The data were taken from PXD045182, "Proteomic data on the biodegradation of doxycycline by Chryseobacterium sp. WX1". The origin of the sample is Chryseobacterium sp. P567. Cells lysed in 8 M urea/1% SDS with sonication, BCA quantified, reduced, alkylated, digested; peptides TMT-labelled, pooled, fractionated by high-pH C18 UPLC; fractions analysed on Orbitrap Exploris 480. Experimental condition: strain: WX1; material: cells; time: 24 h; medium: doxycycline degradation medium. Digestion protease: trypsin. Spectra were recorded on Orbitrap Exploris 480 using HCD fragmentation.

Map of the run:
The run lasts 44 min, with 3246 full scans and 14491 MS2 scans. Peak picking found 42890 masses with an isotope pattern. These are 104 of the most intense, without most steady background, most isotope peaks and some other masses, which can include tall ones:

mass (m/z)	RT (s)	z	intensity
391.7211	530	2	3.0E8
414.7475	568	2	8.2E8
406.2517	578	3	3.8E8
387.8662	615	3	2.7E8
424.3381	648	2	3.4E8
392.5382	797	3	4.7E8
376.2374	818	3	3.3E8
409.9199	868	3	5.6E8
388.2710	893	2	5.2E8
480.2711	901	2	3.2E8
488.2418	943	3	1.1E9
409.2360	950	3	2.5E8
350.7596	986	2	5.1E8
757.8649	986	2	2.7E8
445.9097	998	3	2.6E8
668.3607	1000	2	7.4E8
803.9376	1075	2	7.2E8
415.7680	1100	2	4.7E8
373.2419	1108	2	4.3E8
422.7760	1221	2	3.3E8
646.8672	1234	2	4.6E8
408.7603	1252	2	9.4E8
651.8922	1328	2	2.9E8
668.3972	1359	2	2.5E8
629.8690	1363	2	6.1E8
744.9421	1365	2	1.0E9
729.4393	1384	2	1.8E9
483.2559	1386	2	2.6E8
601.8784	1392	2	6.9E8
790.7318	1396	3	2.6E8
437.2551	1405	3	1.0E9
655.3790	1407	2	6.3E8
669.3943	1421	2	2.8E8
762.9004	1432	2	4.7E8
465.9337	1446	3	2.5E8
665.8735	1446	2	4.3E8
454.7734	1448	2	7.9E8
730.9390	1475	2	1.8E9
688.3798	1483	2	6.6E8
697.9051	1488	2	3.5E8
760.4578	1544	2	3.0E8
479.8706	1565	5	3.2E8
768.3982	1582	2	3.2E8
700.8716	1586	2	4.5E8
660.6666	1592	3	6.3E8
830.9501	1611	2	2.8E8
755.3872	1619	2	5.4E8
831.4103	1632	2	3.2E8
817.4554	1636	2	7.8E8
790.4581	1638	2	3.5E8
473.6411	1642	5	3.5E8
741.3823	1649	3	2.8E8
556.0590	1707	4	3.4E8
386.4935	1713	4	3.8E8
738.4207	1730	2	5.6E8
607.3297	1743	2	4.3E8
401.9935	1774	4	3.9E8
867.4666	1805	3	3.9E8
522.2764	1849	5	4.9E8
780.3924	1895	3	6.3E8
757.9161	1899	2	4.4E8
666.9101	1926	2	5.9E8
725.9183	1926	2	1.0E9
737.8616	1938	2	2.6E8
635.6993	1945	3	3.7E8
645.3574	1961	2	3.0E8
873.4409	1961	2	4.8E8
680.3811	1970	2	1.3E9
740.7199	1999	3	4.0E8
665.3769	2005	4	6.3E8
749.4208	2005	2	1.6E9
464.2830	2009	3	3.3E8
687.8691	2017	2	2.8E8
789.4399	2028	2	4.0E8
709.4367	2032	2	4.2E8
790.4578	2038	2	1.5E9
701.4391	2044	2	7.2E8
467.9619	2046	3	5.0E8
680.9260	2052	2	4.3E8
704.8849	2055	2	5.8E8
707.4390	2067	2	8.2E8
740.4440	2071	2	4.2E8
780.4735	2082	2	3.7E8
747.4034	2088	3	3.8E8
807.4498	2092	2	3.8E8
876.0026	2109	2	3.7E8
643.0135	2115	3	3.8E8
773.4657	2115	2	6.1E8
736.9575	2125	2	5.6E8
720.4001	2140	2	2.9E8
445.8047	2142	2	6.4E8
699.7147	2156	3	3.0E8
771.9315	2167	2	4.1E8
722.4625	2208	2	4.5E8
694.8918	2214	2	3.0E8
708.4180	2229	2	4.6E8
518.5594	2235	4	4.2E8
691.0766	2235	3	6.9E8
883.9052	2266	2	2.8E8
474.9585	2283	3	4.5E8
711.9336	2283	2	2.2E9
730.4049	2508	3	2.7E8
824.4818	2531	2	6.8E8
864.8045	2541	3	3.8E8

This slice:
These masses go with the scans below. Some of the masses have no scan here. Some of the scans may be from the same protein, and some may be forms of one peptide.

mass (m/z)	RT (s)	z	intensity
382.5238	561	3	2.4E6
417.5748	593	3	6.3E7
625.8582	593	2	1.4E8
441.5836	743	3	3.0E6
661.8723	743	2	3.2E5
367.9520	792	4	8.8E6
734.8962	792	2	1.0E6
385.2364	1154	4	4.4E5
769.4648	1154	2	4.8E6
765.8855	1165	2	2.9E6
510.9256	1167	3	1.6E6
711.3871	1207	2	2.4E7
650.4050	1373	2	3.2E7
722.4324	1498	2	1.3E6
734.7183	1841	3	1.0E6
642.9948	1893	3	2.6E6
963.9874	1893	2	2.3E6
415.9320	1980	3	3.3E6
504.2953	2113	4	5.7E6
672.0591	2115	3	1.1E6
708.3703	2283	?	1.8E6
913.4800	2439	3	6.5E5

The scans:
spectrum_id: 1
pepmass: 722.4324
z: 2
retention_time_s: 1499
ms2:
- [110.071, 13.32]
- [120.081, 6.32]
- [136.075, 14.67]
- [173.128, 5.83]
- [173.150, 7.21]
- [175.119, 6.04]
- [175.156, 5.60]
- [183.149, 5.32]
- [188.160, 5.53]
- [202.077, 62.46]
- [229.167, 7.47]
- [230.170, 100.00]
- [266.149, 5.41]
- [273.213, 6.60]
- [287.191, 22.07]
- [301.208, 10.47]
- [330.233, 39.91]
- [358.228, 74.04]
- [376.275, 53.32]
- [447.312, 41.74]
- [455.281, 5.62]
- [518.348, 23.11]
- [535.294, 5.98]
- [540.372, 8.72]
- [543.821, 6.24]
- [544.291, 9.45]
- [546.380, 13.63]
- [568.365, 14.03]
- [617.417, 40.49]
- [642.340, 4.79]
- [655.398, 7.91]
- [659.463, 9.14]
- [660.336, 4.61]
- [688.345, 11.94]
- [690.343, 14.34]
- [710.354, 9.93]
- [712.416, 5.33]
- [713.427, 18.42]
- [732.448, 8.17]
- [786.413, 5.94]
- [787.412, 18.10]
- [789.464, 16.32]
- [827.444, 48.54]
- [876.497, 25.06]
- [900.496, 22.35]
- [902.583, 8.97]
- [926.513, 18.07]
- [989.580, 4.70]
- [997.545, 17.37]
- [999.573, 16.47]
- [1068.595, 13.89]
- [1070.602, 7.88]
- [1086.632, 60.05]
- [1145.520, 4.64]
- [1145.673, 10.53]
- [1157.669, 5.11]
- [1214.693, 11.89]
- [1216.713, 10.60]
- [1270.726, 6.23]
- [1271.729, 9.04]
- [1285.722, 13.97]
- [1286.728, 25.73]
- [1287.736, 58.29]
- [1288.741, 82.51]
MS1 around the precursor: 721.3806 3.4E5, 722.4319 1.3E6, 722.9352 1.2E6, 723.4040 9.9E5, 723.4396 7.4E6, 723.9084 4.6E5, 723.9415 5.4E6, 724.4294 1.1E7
Assigned peaks: y1 376.275; y2 447.312; y3 518.348; y4 617.417; y5 732.448; y6 789.464; y7 876.497; y8 989.580; y9 1086.632; y9++ 543.821; y10 1157.669; b1 287.191; b2 358.228; b3 455.281; b4 568.365; b5 655.398; b6 712.416; b7 827.444; b8 926.513; b9 997.545; b10 1068.595; a2 330.233; a4 540.372; parent-H2O++ 713.427; whole tag 230.170
Best match: [TMT6plex]-GAPLSGDVAAK[TMT6plex] (prob. 0.99)

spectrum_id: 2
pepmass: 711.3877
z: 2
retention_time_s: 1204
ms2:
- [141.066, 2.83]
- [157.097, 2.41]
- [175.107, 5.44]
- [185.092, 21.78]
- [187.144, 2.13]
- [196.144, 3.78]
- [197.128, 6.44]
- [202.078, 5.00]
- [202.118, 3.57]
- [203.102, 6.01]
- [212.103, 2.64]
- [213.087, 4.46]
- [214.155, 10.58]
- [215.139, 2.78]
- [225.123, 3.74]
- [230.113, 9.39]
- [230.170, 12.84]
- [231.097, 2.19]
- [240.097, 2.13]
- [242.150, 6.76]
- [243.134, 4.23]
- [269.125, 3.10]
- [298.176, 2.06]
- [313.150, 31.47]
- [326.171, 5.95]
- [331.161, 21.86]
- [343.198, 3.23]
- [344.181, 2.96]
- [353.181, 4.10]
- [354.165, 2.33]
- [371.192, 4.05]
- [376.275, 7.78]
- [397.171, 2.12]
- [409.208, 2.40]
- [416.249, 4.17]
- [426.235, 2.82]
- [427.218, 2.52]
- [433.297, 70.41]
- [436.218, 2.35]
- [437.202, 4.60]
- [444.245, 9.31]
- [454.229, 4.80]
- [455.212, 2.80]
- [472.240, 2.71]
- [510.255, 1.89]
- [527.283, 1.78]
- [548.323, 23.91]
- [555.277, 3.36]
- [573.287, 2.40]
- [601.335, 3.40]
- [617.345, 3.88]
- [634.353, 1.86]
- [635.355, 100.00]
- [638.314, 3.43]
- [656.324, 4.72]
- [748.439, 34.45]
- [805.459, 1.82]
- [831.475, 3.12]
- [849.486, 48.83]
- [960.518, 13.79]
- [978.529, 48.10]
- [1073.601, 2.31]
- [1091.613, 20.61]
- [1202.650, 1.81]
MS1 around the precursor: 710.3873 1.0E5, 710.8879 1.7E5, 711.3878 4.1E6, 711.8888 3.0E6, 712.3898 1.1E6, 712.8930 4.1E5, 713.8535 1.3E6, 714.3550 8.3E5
Assigned peaks: y1 376.275; y2 433.297; y3 548.323; y4 635.355; y5 748.439; y6 849.486; y7 978.529; y8 1091.613; b2 203.102; b3 331.161; b4 444.245; b5 573.287; y4-H2O 617.345; y6-H2O 831.475; y7-H2O 960.518; y8-H2O 1073.601; y9-NH3 1202.650; y9-H2O++ 601.335; b2-H2O 185.092; b3-H2O 313.150; b4-H2O 426.235; b4-NH3 427.218; b5-H2O 555.277; b6-H2O 656.324; a2 175.107; a4 416.249; int TI-CO 187.144; int TI-H2O 197.128; int TQ-CO 202.118; int TQ-H2O 212.103; int ET-H2O 213.087; int QI-CO 214.155; int TI 215.139; int IE-H2O 225.123; int TQ 230.113; int ET 231.097; int QI 242.150; int IE 243.134; int IET-H2O 326.171; int TQI 343.198; int IET 344.181; int QIE-H2O 353.181; int QIE 371.192; int TQIE 472.240; whole tag 230.170
Best match: TTQIETISDGK[TMT6plex] (prob. 0.99)

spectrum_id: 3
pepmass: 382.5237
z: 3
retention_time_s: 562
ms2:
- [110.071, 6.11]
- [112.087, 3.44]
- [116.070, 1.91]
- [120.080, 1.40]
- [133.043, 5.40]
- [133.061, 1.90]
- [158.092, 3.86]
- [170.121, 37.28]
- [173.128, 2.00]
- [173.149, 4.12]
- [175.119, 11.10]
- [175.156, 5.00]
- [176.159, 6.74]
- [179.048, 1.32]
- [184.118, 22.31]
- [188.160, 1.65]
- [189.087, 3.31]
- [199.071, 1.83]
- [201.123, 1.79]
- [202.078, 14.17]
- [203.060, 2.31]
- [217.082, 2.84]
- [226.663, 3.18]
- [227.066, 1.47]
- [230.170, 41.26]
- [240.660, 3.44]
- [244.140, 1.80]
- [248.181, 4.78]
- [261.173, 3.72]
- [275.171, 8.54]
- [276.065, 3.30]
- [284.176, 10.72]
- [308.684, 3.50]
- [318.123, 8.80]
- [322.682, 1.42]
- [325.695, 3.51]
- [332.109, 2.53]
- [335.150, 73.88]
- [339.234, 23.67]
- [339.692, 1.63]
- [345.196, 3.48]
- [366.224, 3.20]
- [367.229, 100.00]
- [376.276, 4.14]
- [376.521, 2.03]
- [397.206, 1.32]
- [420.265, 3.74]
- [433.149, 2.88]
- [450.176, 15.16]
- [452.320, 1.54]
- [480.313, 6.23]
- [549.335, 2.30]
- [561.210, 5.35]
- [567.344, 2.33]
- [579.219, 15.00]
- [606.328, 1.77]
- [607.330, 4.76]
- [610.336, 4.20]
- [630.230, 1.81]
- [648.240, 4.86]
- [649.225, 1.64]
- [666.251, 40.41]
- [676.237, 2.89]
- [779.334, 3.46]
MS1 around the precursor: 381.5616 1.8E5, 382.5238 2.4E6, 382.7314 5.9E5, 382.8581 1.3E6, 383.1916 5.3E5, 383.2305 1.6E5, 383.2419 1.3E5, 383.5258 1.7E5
Assigned peaks: y1 175.119; y2 335.150; y3 450.176; y4 579.219; y5 666.251; y6 779.334; b1 367.229; b1++ 184.118; b2 480.313; b2++ 240.660; b3 567.344; b3++ 284.176; y1-NH3 158.092; y2-NH3 318.123; y3-NH3 433.149; y4-H2O 561.210; y5-H2O 648.240; y5-NH3 649.225; b3-H2O 549.335; b3-H2O++ 275.171; b4-H2O++ 339.692; b5-H2O++ 397.206; a1 339.234; a2 452.320; parent-H2O+++ 376.521; int LS-CO 173.128; int SE-CO 189.087; int SE-H2O 199.071; int LS 201.123; int SE 217.082; int DC[Carbamidomethyl] 276.065; int SED 332.109; Imm-H 110.071; Imm-R-NH3 112.087; Imm-C(cam) 133.043; whole tag 230.170
Best match: [TMT6plex]-HLSEDC[Carbamidomethyl]R (prob. 0.99)

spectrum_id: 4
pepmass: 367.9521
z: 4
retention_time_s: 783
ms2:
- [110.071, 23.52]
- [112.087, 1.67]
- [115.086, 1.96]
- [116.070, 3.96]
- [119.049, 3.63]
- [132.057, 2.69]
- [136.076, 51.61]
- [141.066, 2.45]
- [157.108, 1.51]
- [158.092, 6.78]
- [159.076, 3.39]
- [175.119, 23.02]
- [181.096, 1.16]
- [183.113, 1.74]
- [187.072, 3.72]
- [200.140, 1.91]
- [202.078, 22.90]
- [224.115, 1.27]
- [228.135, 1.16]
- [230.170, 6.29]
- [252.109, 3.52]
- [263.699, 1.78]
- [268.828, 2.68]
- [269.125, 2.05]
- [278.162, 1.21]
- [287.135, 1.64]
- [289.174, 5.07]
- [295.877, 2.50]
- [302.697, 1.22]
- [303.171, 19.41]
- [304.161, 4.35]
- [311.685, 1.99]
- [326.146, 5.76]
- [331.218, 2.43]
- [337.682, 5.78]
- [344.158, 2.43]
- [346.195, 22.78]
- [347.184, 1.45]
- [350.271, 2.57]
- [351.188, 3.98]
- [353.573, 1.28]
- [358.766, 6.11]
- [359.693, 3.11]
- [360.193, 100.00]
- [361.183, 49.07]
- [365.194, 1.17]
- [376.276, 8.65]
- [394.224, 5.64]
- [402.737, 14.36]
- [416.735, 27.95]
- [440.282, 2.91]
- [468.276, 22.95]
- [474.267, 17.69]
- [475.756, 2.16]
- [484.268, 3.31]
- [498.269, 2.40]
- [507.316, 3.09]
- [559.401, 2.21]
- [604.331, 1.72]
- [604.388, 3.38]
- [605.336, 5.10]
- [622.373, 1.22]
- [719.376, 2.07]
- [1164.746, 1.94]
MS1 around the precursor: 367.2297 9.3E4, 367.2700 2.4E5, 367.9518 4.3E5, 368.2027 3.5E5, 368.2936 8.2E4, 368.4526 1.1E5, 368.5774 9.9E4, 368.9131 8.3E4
Assigned peaks: y1 175.119; y2 304.161; y3 361.183; y3++ 181.096; y4 474.267; b1 331.218; b2 468.276; b3 605.336; b3++ 303.171; b4 719.376; b4++ 360.193; b5++ 416.735; b5+++ 278.162; b6++ 498.269; y1-H2O 157.108; y1-NH3 158.092; y2-NH3 287.135; y3-NH3 344.158; b4-H2O++ 351.188; a2 440.282; int GE-CO 159.076; int GE 187.072; int NL-CO 200.140; int HN-CO 224.115; int NL 228.135; int HN 252.109; int HNL 365.194; Imm-H 110.071; Imm-R-NH3 112.087; Imm-Y 136.076; whole tag 230.170
Best match: [TMT6plex]-THHNLYIGER (prob. 0.99)

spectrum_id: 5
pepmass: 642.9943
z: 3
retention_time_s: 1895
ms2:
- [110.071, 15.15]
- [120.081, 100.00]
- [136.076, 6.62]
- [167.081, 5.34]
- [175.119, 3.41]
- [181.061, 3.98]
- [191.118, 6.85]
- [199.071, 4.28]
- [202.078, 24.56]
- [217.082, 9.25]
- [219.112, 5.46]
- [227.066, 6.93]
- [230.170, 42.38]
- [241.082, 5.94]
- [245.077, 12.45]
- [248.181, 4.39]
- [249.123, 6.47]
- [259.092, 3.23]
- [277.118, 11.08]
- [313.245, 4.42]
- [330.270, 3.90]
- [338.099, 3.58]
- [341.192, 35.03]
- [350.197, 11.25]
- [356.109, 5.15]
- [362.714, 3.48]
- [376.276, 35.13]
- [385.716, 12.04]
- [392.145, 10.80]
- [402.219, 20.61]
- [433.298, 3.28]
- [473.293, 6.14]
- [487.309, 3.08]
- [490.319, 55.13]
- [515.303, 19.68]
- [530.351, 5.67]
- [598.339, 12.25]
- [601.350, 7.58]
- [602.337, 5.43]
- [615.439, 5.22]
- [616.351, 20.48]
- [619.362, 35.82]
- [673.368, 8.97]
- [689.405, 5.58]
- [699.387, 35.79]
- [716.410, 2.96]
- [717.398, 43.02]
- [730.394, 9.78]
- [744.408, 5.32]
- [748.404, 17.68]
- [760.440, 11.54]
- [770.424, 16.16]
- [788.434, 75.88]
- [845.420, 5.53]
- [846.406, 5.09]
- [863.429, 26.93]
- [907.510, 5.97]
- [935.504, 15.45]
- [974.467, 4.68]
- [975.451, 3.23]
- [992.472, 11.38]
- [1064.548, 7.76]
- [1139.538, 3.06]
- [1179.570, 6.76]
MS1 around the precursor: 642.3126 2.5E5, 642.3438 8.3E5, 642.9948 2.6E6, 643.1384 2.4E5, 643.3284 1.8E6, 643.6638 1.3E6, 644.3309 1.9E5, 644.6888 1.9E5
Assigned peaks: y1 376.276; y2 490.319; y3 619.362; y4 748.404; y5 863.429; y6 992.472; y7 1139.538; b2 402.219; b3 515.303; b4 616.351; b5 717.398; b6 788.434; b7 935.504; b8 1064.548; b9 1179.570; y2-NH3 473.293; y3-H2O 601.350; y3-NH3 602.337; y4-H2O 730.394; y5-H2O 845.420; y5-NH3 846.406; y6-H2O 974.467; y6-NH3 975.451; b4-H2O 598.339; b5-H2O 699.387; b6-H2O 770.424; a3 487.309; a5 689.405; a6 760.440; a7 907.510; int AF-CO 191.118; int ED-CO 217.082; int AF 219.112; int ED-H2O 227.066; int EE-H2O 241.082; int ED 245.077; int FE-CO 249.123; int EE 259.092; int FE 277.118; int FED 392.145; Imm-F 120.081; whole tag 230.170
Best match: [TMT6plex]-GDITTAFEDEENK[TMT6plex] (prob. 0.99)

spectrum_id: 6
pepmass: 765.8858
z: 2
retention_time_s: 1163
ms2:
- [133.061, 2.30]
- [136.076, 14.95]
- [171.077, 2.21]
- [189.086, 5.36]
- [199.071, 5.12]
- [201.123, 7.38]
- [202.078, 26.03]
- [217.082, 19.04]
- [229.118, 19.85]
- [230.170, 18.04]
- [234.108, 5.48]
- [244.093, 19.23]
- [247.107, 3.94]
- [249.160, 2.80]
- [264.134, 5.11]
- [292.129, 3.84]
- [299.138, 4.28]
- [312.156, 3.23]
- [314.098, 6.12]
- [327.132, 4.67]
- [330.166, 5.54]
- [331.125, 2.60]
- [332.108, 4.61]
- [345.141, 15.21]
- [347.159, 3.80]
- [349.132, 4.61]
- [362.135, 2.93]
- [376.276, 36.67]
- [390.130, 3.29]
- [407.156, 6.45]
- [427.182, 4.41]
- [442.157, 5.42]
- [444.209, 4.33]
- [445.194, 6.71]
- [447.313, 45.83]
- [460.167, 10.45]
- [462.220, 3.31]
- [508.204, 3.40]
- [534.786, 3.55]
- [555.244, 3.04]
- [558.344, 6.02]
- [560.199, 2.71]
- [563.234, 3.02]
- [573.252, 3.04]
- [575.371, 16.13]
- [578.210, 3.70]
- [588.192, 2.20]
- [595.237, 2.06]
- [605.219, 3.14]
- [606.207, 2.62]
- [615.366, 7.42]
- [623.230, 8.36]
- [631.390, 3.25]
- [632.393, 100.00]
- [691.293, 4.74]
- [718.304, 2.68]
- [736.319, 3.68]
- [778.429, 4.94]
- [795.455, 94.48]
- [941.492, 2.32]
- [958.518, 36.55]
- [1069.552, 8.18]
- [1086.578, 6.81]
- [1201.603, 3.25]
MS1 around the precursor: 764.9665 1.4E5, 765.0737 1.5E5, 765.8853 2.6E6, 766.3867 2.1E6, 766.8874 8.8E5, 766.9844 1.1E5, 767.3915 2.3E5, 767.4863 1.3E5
Assigned peaks: y1 376.276; y2 447.313; y3 575.371; y4 632.393; y5 795.455; y6 958.518; y7 1086.578; y8 1201.603; b2 229.118; b3 330.166; b4 445.194; b5 573.252; b6 736.319; y3-NH3 558.344; y4-NH3 615.366; y5-NH3 778.429; y6-NH3 941.492; y7-NH3 1069.552; b3-H2O 312.156; b4-H2O 427.182; b5-H2O 555.244; b6-H2O 718.304; a2 201.123; int DT-CO 189.086; int DT-H2O 199.071; int DT 217.082; int DQ 244.093; int QY-CO 264.134; int QY 292.129; int YY-CO 299.138; int DTD-H2O 314.098; int YY 327.132; int DTD 332.108; int TDQ 345.141; int DQY 407.156; int DTDQ 460.167; int TDQY 508.204; Imm-Y 136.076; whole tag 230.170
Best match: IDTDQYYGQAK[TMT6plex] (prob. 0.99)

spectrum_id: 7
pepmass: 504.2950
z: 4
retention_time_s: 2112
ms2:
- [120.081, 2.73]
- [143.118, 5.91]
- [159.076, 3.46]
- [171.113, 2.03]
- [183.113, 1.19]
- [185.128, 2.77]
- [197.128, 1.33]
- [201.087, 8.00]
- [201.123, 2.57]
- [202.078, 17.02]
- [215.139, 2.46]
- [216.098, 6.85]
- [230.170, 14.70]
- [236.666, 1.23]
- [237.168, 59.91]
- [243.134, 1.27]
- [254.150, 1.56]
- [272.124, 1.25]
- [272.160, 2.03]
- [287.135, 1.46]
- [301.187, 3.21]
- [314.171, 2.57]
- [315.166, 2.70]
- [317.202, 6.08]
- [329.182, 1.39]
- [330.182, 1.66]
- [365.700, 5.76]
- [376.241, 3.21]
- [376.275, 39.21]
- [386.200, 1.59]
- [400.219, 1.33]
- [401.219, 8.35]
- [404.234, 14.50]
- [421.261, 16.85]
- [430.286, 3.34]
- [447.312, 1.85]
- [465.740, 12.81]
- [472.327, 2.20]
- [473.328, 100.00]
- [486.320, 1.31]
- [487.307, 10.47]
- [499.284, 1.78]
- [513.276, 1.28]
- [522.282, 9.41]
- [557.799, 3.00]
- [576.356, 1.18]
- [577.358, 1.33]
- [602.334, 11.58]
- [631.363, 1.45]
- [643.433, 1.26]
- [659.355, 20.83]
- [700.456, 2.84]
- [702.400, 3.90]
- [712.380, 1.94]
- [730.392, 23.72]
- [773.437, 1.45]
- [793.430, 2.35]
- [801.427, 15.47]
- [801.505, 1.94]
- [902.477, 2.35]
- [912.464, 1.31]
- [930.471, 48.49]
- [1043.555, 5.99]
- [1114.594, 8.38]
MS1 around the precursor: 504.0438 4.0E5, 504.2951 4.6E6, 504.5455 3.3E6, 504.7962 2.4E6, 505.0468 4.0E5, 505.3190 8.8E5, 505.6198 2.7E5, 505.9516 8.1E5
Assigned peaks: y1 376.275; y2 473.328; y2++ 237.168; y4 643.433; y5 700.456; y6 801.505; b1 317.202; b2 430.286; b3 487.307; b4 602.334; b5 659.355; b6 730.392; b7 801.427; b8 930.471; b9 1043.555; b10 1114.594; b6-H2O 712.380; b8-H2O 912.464; a5 631.363; a6 702.400; a7 773.437; a8 902.477; int LG-CO 143.118; int TG 159.076; int LG 171.113; int VT-H2O 183.113; int IA 185.128; int AE 201.087; int VT 201.123; int EI-CO 215.139; int TGG 216.098; int EI 243.134; int AVT-H2O 254.150; int AAE 272.124; int AVT 272.160; int AEI 314.171; int VTGG 315.166; int AVTG 329.182; whole tag 230.170
Best match: [TMT6plex]-SLGN[Deamidated]GAAEIAVTGGIPK[TMT6plex] (prob. 0.99)

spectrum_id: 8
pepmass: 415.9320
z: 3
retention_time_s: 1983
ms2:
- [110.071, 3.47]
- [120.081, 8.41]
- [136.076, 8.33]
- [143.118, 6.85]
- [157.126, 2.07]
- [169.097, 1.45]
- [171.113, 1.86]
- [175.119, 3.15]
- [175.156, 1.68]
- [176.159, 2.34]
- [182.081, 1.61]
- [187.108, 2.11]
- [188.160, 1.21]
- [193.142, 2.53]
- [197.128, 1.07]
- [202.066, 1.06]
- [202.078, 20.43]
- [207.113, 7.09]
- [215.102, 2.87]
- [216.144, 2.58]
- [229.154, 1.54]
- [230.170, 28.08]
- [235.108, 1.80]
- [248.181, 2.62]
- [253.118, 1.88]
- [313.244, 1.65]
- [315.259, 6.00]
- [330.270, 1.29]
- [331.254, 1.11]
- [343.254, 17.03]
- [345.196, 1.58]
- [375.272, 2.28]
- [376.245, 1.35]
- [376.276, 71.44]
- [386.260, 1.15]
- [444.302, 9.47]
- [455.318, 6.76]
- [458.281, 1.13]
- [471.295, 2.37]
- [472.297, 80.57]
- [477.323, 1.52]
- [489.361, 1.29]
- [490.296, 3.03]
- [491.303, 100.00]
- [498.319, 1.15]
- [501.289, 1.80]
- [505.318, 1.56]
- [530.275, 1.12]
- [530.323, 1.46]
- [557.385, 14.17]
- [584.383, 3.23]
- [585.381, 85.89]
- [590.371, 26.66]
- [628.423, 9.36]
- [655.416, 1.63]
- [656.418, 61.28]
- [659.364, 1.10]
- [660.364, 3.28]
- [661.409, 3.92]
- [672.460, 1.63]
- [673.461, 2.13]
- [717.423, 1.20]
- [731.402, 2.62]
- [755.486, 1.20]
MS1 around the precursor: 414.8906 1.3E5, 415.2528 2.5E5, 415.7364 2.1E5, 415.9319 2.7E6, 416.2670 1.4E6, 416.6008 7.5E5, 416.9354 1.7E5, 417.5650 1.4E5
Assigned peaks: y1 376.276; y2 491.303; y3 590.371; y4 661.409; b1 343.254; b2 472.297; b3 585.381; b4 656.418; b5 755.486; a1 315.259; a2 444.302; a3 557.385; a4 628.423; int AV-CO 143.118; int AV 171.113; int VD-CO 187.108; int VD 215.102; whole tag 230.170
Best match: [TMT6plex]-LELAVDK[TMT6plex] (prob. 0.98)

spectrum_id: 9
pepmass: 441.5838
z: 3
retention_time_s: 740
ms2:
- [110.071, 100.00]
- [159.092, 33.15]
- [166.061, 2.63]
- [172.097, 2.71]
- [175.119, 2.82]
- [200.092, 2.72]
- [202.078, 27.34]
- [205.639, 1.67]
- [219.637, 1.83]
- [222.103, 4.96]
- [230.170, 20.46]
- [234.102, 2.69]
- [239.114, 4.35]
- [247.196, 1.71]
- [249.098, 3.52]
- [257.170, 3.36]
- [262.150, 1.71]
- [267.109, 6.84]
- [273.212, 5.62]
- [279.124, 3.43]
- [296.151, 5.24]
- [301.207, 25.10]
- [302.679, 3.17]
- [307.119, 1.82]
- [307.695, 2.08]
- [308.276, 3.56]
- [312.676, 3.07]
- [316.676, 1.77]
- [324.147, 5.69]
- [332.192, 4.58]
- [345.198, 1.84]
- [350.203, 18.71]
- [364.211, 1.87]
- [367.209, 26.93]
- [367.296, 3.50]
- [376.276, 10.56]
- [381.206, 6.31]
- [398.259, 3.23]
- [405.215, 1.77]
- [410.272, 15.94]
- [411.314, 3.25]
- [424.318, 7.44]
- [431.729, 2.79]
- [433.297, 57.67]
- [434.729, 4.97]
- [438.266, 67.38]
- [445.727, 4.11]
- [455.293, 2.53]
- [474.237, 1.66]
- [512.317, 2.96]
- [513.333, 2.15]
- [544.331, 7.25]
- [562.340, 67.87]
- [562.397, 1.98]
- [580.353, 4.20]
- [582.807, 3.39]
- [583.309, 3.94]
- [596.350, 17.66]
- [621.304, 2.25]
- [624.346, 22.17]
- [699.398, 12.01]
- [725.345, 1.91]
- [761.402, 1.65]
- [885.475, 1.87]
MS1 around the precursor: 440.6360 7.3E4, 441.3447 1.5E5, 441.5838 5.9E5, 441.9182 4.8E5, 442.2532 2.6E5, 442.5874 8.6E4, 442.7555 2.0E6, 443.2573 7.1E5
Assigned peaks: y1 376.276; y2 433.297; y3 562.340; y4 699.398; y4++ 350.203; y5 885.475; b1 301.207; b2 438.266; b2++ 219.637; b3 624.346; b3++ 312.676; b4 761.402; b4++ 381.206; b5++ 445.727; b6++ 474.237; y3-H2O 544.331; y5-NH3++ 434.729; a1 273.212; a2 410.272; a3 596.350; int HE-CO 239.114; int HE-H2O 249.098; int HE 267.109; int HW-CO 296.151; int HW 324.147; Imm-H 110.071; Imm-W 159.092; whole tag 230.170
Best match: [TMT6plex]-AHWHEGK[TMT6plex] (prob. 0.99)

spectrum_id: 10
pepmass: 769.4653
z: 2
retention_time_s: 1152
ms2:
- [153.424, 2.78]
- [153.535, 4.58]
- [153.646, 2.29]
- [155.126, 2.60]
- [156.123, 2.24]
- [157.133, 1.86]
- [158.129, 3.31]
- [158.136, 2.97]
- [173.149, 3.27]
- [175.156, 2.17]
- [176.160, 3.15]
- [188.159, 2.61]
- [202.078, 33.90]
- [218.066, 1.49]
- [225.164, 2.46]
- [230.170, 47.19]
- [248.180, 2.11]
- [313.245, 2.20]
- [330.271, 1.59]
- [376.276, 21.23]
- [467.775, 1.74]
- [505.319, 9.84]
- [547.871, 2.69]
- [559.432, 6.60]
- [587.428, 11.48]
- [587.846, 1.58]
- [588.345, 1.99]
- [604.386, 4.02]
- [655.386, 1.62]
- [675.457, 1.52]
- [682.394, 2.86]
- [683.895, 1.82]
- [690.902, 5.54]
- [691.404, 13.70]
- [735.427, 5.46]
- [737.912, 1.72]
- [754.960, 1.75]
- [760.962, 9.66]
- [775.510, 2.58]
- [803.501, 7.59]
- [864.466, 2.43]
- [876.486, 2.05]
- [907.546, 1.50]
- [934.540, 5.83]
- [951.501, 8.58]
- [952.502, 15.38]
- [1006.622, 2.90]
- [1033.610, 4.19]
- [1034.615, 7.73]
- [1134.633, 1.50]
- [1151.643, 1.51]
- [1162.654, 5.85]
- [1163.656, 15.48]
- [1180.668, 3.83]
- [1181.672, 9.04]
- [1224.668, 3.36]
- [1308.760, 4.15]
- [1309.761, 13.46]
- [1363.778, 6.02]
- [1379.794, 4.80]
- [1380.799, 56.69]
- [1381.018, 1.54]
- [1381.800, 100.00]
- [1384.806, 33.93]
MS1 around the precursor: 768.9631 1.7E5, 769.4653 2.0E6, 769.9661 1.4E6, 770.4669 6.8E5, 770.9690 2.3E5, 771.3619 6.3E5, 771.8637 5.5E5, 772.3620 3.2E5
Assigned peaks: y1 376.276; y2 505.319; y3 604.386; y4 735.427; y5 864.466; y6 951.501; b1 587.428; b3 803.501; b4 934.540; b4++ 467.775; b5 1033.610; b6 1162.654; a1 559.432; a3 775.510; whole tag 230.170
Best match: [TMT6plex]-K[TMT6plex]SEMVEK[TMT6plex] (prob. 0.99)

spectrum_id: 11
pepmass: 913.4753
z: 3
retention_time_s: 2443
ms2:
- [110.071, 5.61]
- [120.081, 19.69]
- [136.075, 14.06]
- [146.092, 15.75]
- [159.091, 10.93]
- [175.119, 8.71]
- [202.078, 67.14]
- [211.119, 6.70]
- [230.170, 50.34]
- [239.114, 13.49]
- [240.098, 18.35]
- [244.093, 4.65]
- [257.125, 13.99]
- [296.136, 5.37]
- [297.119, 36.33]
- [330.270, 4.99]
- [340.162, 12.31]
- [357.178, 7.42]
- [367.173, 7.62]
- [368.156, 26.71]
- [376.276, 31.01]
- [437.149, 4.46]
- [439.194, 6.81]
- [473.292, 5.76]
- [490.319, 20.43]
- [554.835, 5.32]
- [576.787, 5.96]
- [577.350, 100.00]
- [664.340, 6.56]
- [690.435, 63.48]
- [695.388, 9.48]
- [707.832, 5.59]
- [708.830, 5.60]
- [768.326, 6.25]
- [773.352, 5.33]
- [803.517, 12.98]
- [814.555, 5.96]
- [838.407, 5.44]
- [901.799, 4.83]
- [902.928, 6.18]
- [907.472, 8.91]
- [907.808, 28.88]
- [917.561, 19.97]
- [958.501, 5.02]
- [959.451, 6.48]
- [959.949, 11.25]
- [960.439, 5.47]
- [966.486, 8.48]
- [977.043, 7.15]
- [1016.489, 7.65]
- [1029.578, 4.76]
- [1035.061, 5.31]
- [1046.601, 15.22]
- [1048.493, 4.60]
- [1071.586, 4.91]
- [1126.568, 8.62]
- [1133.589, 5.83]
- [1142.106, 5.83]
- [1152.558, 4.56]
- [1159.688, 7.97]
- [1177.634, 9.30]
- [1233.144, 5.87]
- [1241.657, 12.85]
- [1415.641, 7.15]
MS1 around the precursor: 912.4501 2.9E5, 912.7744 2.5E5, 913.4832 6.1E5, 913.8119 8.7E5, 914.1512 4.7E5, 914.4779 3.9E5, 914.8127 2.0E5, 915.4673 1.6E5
Assigned peaks: y1 376.276; y2 490.319; y3 577.350; y4 690.435; y5 803.517; y6 917.561; y7 1046.601; y8 1159.688; y12++ 977.043; y15++ 1142.106; y16++ 1177.634; y18++ 1241.657; b2 257.125; y2-NH3 473.292; y7-NH3 1029.578; y15-NH3++ 1133.589; y18-NH3++ 1233.144; b2-H2O 239.114; b2-NH3 240.098; b3-H2O 296.136; b3-NH3 297.119; b4-H2O 367.173; b4-NH3 368.156; b5-NH3 439.194; b8-H2O 768.326; b9-NH3 1126.568; b11-NH3 1415.641; b11-H2O++ 707.832; b13-NH3++ 838.407; b14-NH3++ 902.928; b15-H2O++ 959.451; b15-NH3++ 959.949; b16-NH3++ 1016.489; parent-H2O+++ 907.472; parent-NH3+++ 907.808; int EN 244.093; int LEN 357.178; int C[Carbamidomethyl]EF 437.149; Imm-F 120.081; whole tag 230.170
Best match: QQGAANTDK[TMT6plex]C[Carbamidomethyl]EFLENLISNK[TMT6plex] (prob. 0.99)

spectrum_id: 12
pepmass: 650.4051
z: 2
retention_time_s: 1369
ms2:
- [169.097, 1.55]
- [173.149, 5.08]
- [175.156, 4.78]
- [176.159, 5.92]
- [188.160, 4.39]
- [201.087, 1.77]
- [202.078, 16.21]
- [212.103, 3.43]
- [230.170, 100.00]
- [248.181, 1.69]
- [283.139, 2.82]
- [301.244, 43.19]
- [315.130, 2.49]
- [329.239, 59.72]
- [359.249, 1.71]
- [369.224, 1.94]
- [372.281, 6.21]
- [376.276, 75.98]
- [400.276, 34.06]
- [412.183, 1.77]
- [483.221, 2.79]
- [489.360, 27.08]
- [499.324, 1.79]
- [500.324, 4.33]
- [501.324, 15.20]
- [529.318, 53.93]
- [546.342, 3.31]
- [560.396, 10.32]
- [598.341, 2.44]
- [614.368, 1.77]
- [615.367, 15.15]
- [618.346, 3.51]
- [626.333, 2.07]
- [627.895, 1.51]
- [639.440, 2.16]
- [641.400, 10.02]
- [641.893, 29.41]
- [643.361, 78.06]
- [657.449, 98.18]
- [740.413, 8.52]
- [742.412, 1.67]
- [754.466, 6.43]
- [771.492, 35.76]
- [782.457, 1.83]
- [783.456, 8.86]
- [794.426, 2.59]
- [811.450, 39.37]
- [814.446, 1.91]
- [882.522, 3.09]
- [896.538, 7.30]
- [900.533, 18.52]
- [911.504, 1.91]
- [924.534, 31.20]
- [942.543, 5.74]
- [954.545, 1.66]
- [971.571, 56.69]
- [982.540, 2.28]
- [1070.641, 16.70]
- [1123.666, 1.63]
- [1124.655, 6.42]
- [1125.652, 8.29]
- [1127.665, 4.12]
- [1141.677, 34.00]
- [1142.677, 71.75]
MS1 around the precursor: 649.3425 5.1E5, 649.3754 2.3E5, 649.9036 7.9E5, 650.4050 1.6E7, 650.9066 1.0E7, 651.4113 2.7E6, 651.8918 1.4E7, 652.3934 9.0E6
Assigned peaks: y1 376.276; y2 489.360; y3 560.396; y4 657.449; y5 771.492; y6 900.533; y7 971.571; b1 329.239; b2 400.276; b3 529.318; b4 643.361; b5 740.413; b6 811.450; b7 924.534; y1-NH3 359.249; y4-H2O 639.440; y5-NH3 754.466; y6-H2O 882.522; y7-NH3 954.545; b4-NH3 626.333; b6-NH3 794.426; a1 301.244; a2 372.281; a3 501.324; a4 615.367; a6 783.456; a7 896.538; parent-H2O++ 641.400; parent-NH3++ 641.893; int PA 169.097; int AE 201.087; int NP 212.103; int NPA 283.139; int AEN 315.130; int AENP 412.183; whole tag 230.170
Best match: [TMT6plex]-VAENPAIK[TMT6plex] (prob. 0.99)

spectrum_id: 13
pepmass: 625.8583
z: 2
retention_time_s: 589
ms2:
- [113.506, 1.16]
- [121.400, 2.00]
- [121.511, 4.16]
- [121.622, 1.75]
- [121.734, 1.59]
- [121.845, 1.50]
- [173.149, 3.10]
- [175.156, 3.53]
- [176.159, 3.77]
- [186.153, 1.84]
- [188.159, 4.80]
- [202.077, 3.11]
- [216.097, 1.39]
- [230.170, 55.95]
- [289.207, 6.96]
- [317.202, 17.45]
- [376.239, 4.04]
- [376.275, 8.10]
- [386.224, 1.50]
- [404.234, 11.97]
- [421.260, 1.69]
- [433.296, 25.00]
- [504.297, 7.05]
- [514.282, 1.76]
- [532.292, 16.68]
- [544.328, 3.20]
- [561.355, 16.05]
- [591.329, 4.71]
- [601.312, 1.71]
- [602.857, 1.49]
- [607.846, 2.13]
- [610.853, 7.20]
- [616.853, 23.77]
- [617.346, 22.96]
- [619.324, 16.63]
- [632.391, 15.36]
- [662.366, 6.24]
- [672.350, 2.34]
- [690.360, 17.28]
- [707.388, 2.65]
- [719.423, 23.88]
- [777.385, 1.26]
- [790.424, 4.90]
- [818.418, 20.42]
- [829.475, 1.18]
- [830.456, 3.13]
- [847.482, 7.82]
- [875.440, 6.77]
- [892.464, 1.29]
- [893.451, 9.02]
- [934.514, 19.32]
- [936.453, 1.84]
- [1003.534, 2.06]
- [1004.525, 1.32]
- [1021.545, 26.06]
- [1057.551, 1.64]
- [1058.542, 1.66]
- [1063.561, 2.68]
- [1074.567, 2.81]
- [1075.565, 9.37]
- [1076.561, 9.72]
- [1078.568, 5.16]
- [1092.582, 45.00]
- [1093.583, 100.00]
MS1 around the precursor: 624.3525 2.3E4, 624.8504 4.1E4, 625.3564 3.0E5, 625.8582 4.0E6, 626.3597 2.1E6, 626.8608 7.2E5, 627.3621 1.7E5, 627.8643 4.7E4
Assigned peaks: y1 376.275; y2 433.296; y3 561.355; y4 632.391; y5 719.423; y6 847.482; y7 934.514; b1 317.202; b2 404.234; b3 532.292; b4 619.324; b5 690.360; b6 818.418; b7 875.440; y3-NH3 544.328; y6-H2O 829.475; y6-NH3 830.456; b2-H2O 386.224; b3-H2O 514.282; b4-H2O 601.312; b5-H2O 672.350; a1 289.207; a2 376.239; a3 504.297; a4 591.329; a5 662.366; a6 790.424; parent-H2O++ 616.853; parent-NH3++ 617.346; int SQ 216.097; whole tag 230.170
Best match: [TMT6plex]-SSQSAQGK[TMT6plex] (prob. 0.99)

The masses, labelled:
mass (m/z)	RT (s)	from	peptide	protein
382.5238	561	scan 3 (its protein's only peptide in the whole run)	[TMT6plex]-HLSEDC[Carbamidomethyl]R	SulP family inorganic anion transporter (A0A1Z3W895) (rests on one peptide)
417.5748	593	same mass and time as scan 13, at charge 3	[TMT6plex]-SSQSAQGK[TMT6plex]	Uncharacterized protein (A0A411DJ26)
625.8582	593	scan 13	[TMT6plex]-SSQSAQGK[TMT6plex]	Uncharacterized protein (A0A411DJ26)
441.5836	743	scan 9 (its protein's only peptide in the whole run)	[TMT6plex]-AHWHEGK[TMT6plex]	rpmF (rests on one peptide)
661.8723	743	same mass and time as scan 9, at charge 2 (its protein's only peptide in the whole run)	[TMT6plex]-AHWHEGK[TMT6plex]	rpmF (rests on one peptide)
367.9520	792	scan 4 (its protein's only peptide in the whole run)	[TMT6plex]-THHNLYIGER	mreB (rests on one peptide)
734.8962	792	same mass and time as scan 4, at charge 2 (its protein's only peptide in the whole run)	[TMT6plex]-THHNLYIGER	mreB (rests on one peptide)
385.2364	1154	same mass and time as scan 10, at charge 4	[TMT6plex]-K[TMT6plex]SEMVEK[TMT6plex]	Peptidylprolyl isomerase (A0A411DQT4)
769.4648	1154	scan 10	[TMT6plex]-K[TMT6plex]SEMVEK[TMT6plex]	Peptidylprolyl isomerase (A0A411DQT4)
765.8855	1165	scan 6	IDTDQYYGQAK[TMT6plex]	Peptidylprolyl isomerase (A0A411DQT4)
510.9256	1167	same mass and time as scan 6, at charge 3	IDTDQYYGQAK[TMT6plex]	Peptidylprolyl isomerase (A0A411DQT4)
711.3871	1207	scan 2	TTQIETISDGK[TMT6plex]	Uncharacterized protein (A0A411DJ26)
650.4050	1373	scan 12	[TMT6plex]-VAENPAIK[TMT6plex]	a variant or close relative of Uncharacterized protein (A0A411DJ26)
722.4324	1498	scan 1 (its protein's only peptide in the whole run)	[TMT6plex]-GAPLSGDVAAK[TMT6plex]	Cytochrome ubiquinol oxidase subunit I (A0AAD1DX79) (rests on one peptide)
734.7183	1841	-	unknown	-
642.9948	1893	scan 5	[TMT6plex]-GDITTAFEDEENK[TMT6plex]	Peptidylprolyl isomerase (A0A411DQT4)
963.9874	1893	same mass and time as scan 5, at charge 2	[TMT6plex]-GDITTAFEDEENK[TMT6plex]	Peptidylprolyl isomerase (A0A411DQT4)
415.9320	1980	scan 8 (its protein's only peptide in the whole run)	[TMT6plex]-LELAVDK[TMT6plex]	Uncharacterized protein (A0A411DLN3) (rests on one peptide)
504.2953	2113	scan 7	[TMT6plex]-SLGN[Deamidated]GAAEIAVTGGIPK[TMT6plex]	Uncharacterized protein (A0A411DJ26)
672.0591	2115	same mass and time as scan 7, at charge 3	[TMT6plex]-SLGN[Deamidated]GAAEIAVTGGIPK[TMT6plex]	Uncharacterized protein (A0A411DJ26)
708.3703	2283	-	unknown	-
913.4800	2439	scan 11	QQGAANTDK[TMT6plex]C[Carbamidomethyl]EFLENLISNK[TMT6plex]	Peptidylprolyl isomerase (A0A411DQT4)

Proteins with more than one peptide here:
- Scans 2, 7, 12 and 13: 4 peptides of Uncharacterized protein (EU348_03895, A0A411DJ26, Chryseobacterium indologenes) or of its close relatives.
- Scans 5, 6, 10 and 11: 4 peptides of Peptidylprolyl isomerase (EU348_16520, A0A411DQT4, Chryseobacterium indologenes). These scans cover residues 59-78, 137-147, 368-380 and 416-422 of its 455 residues.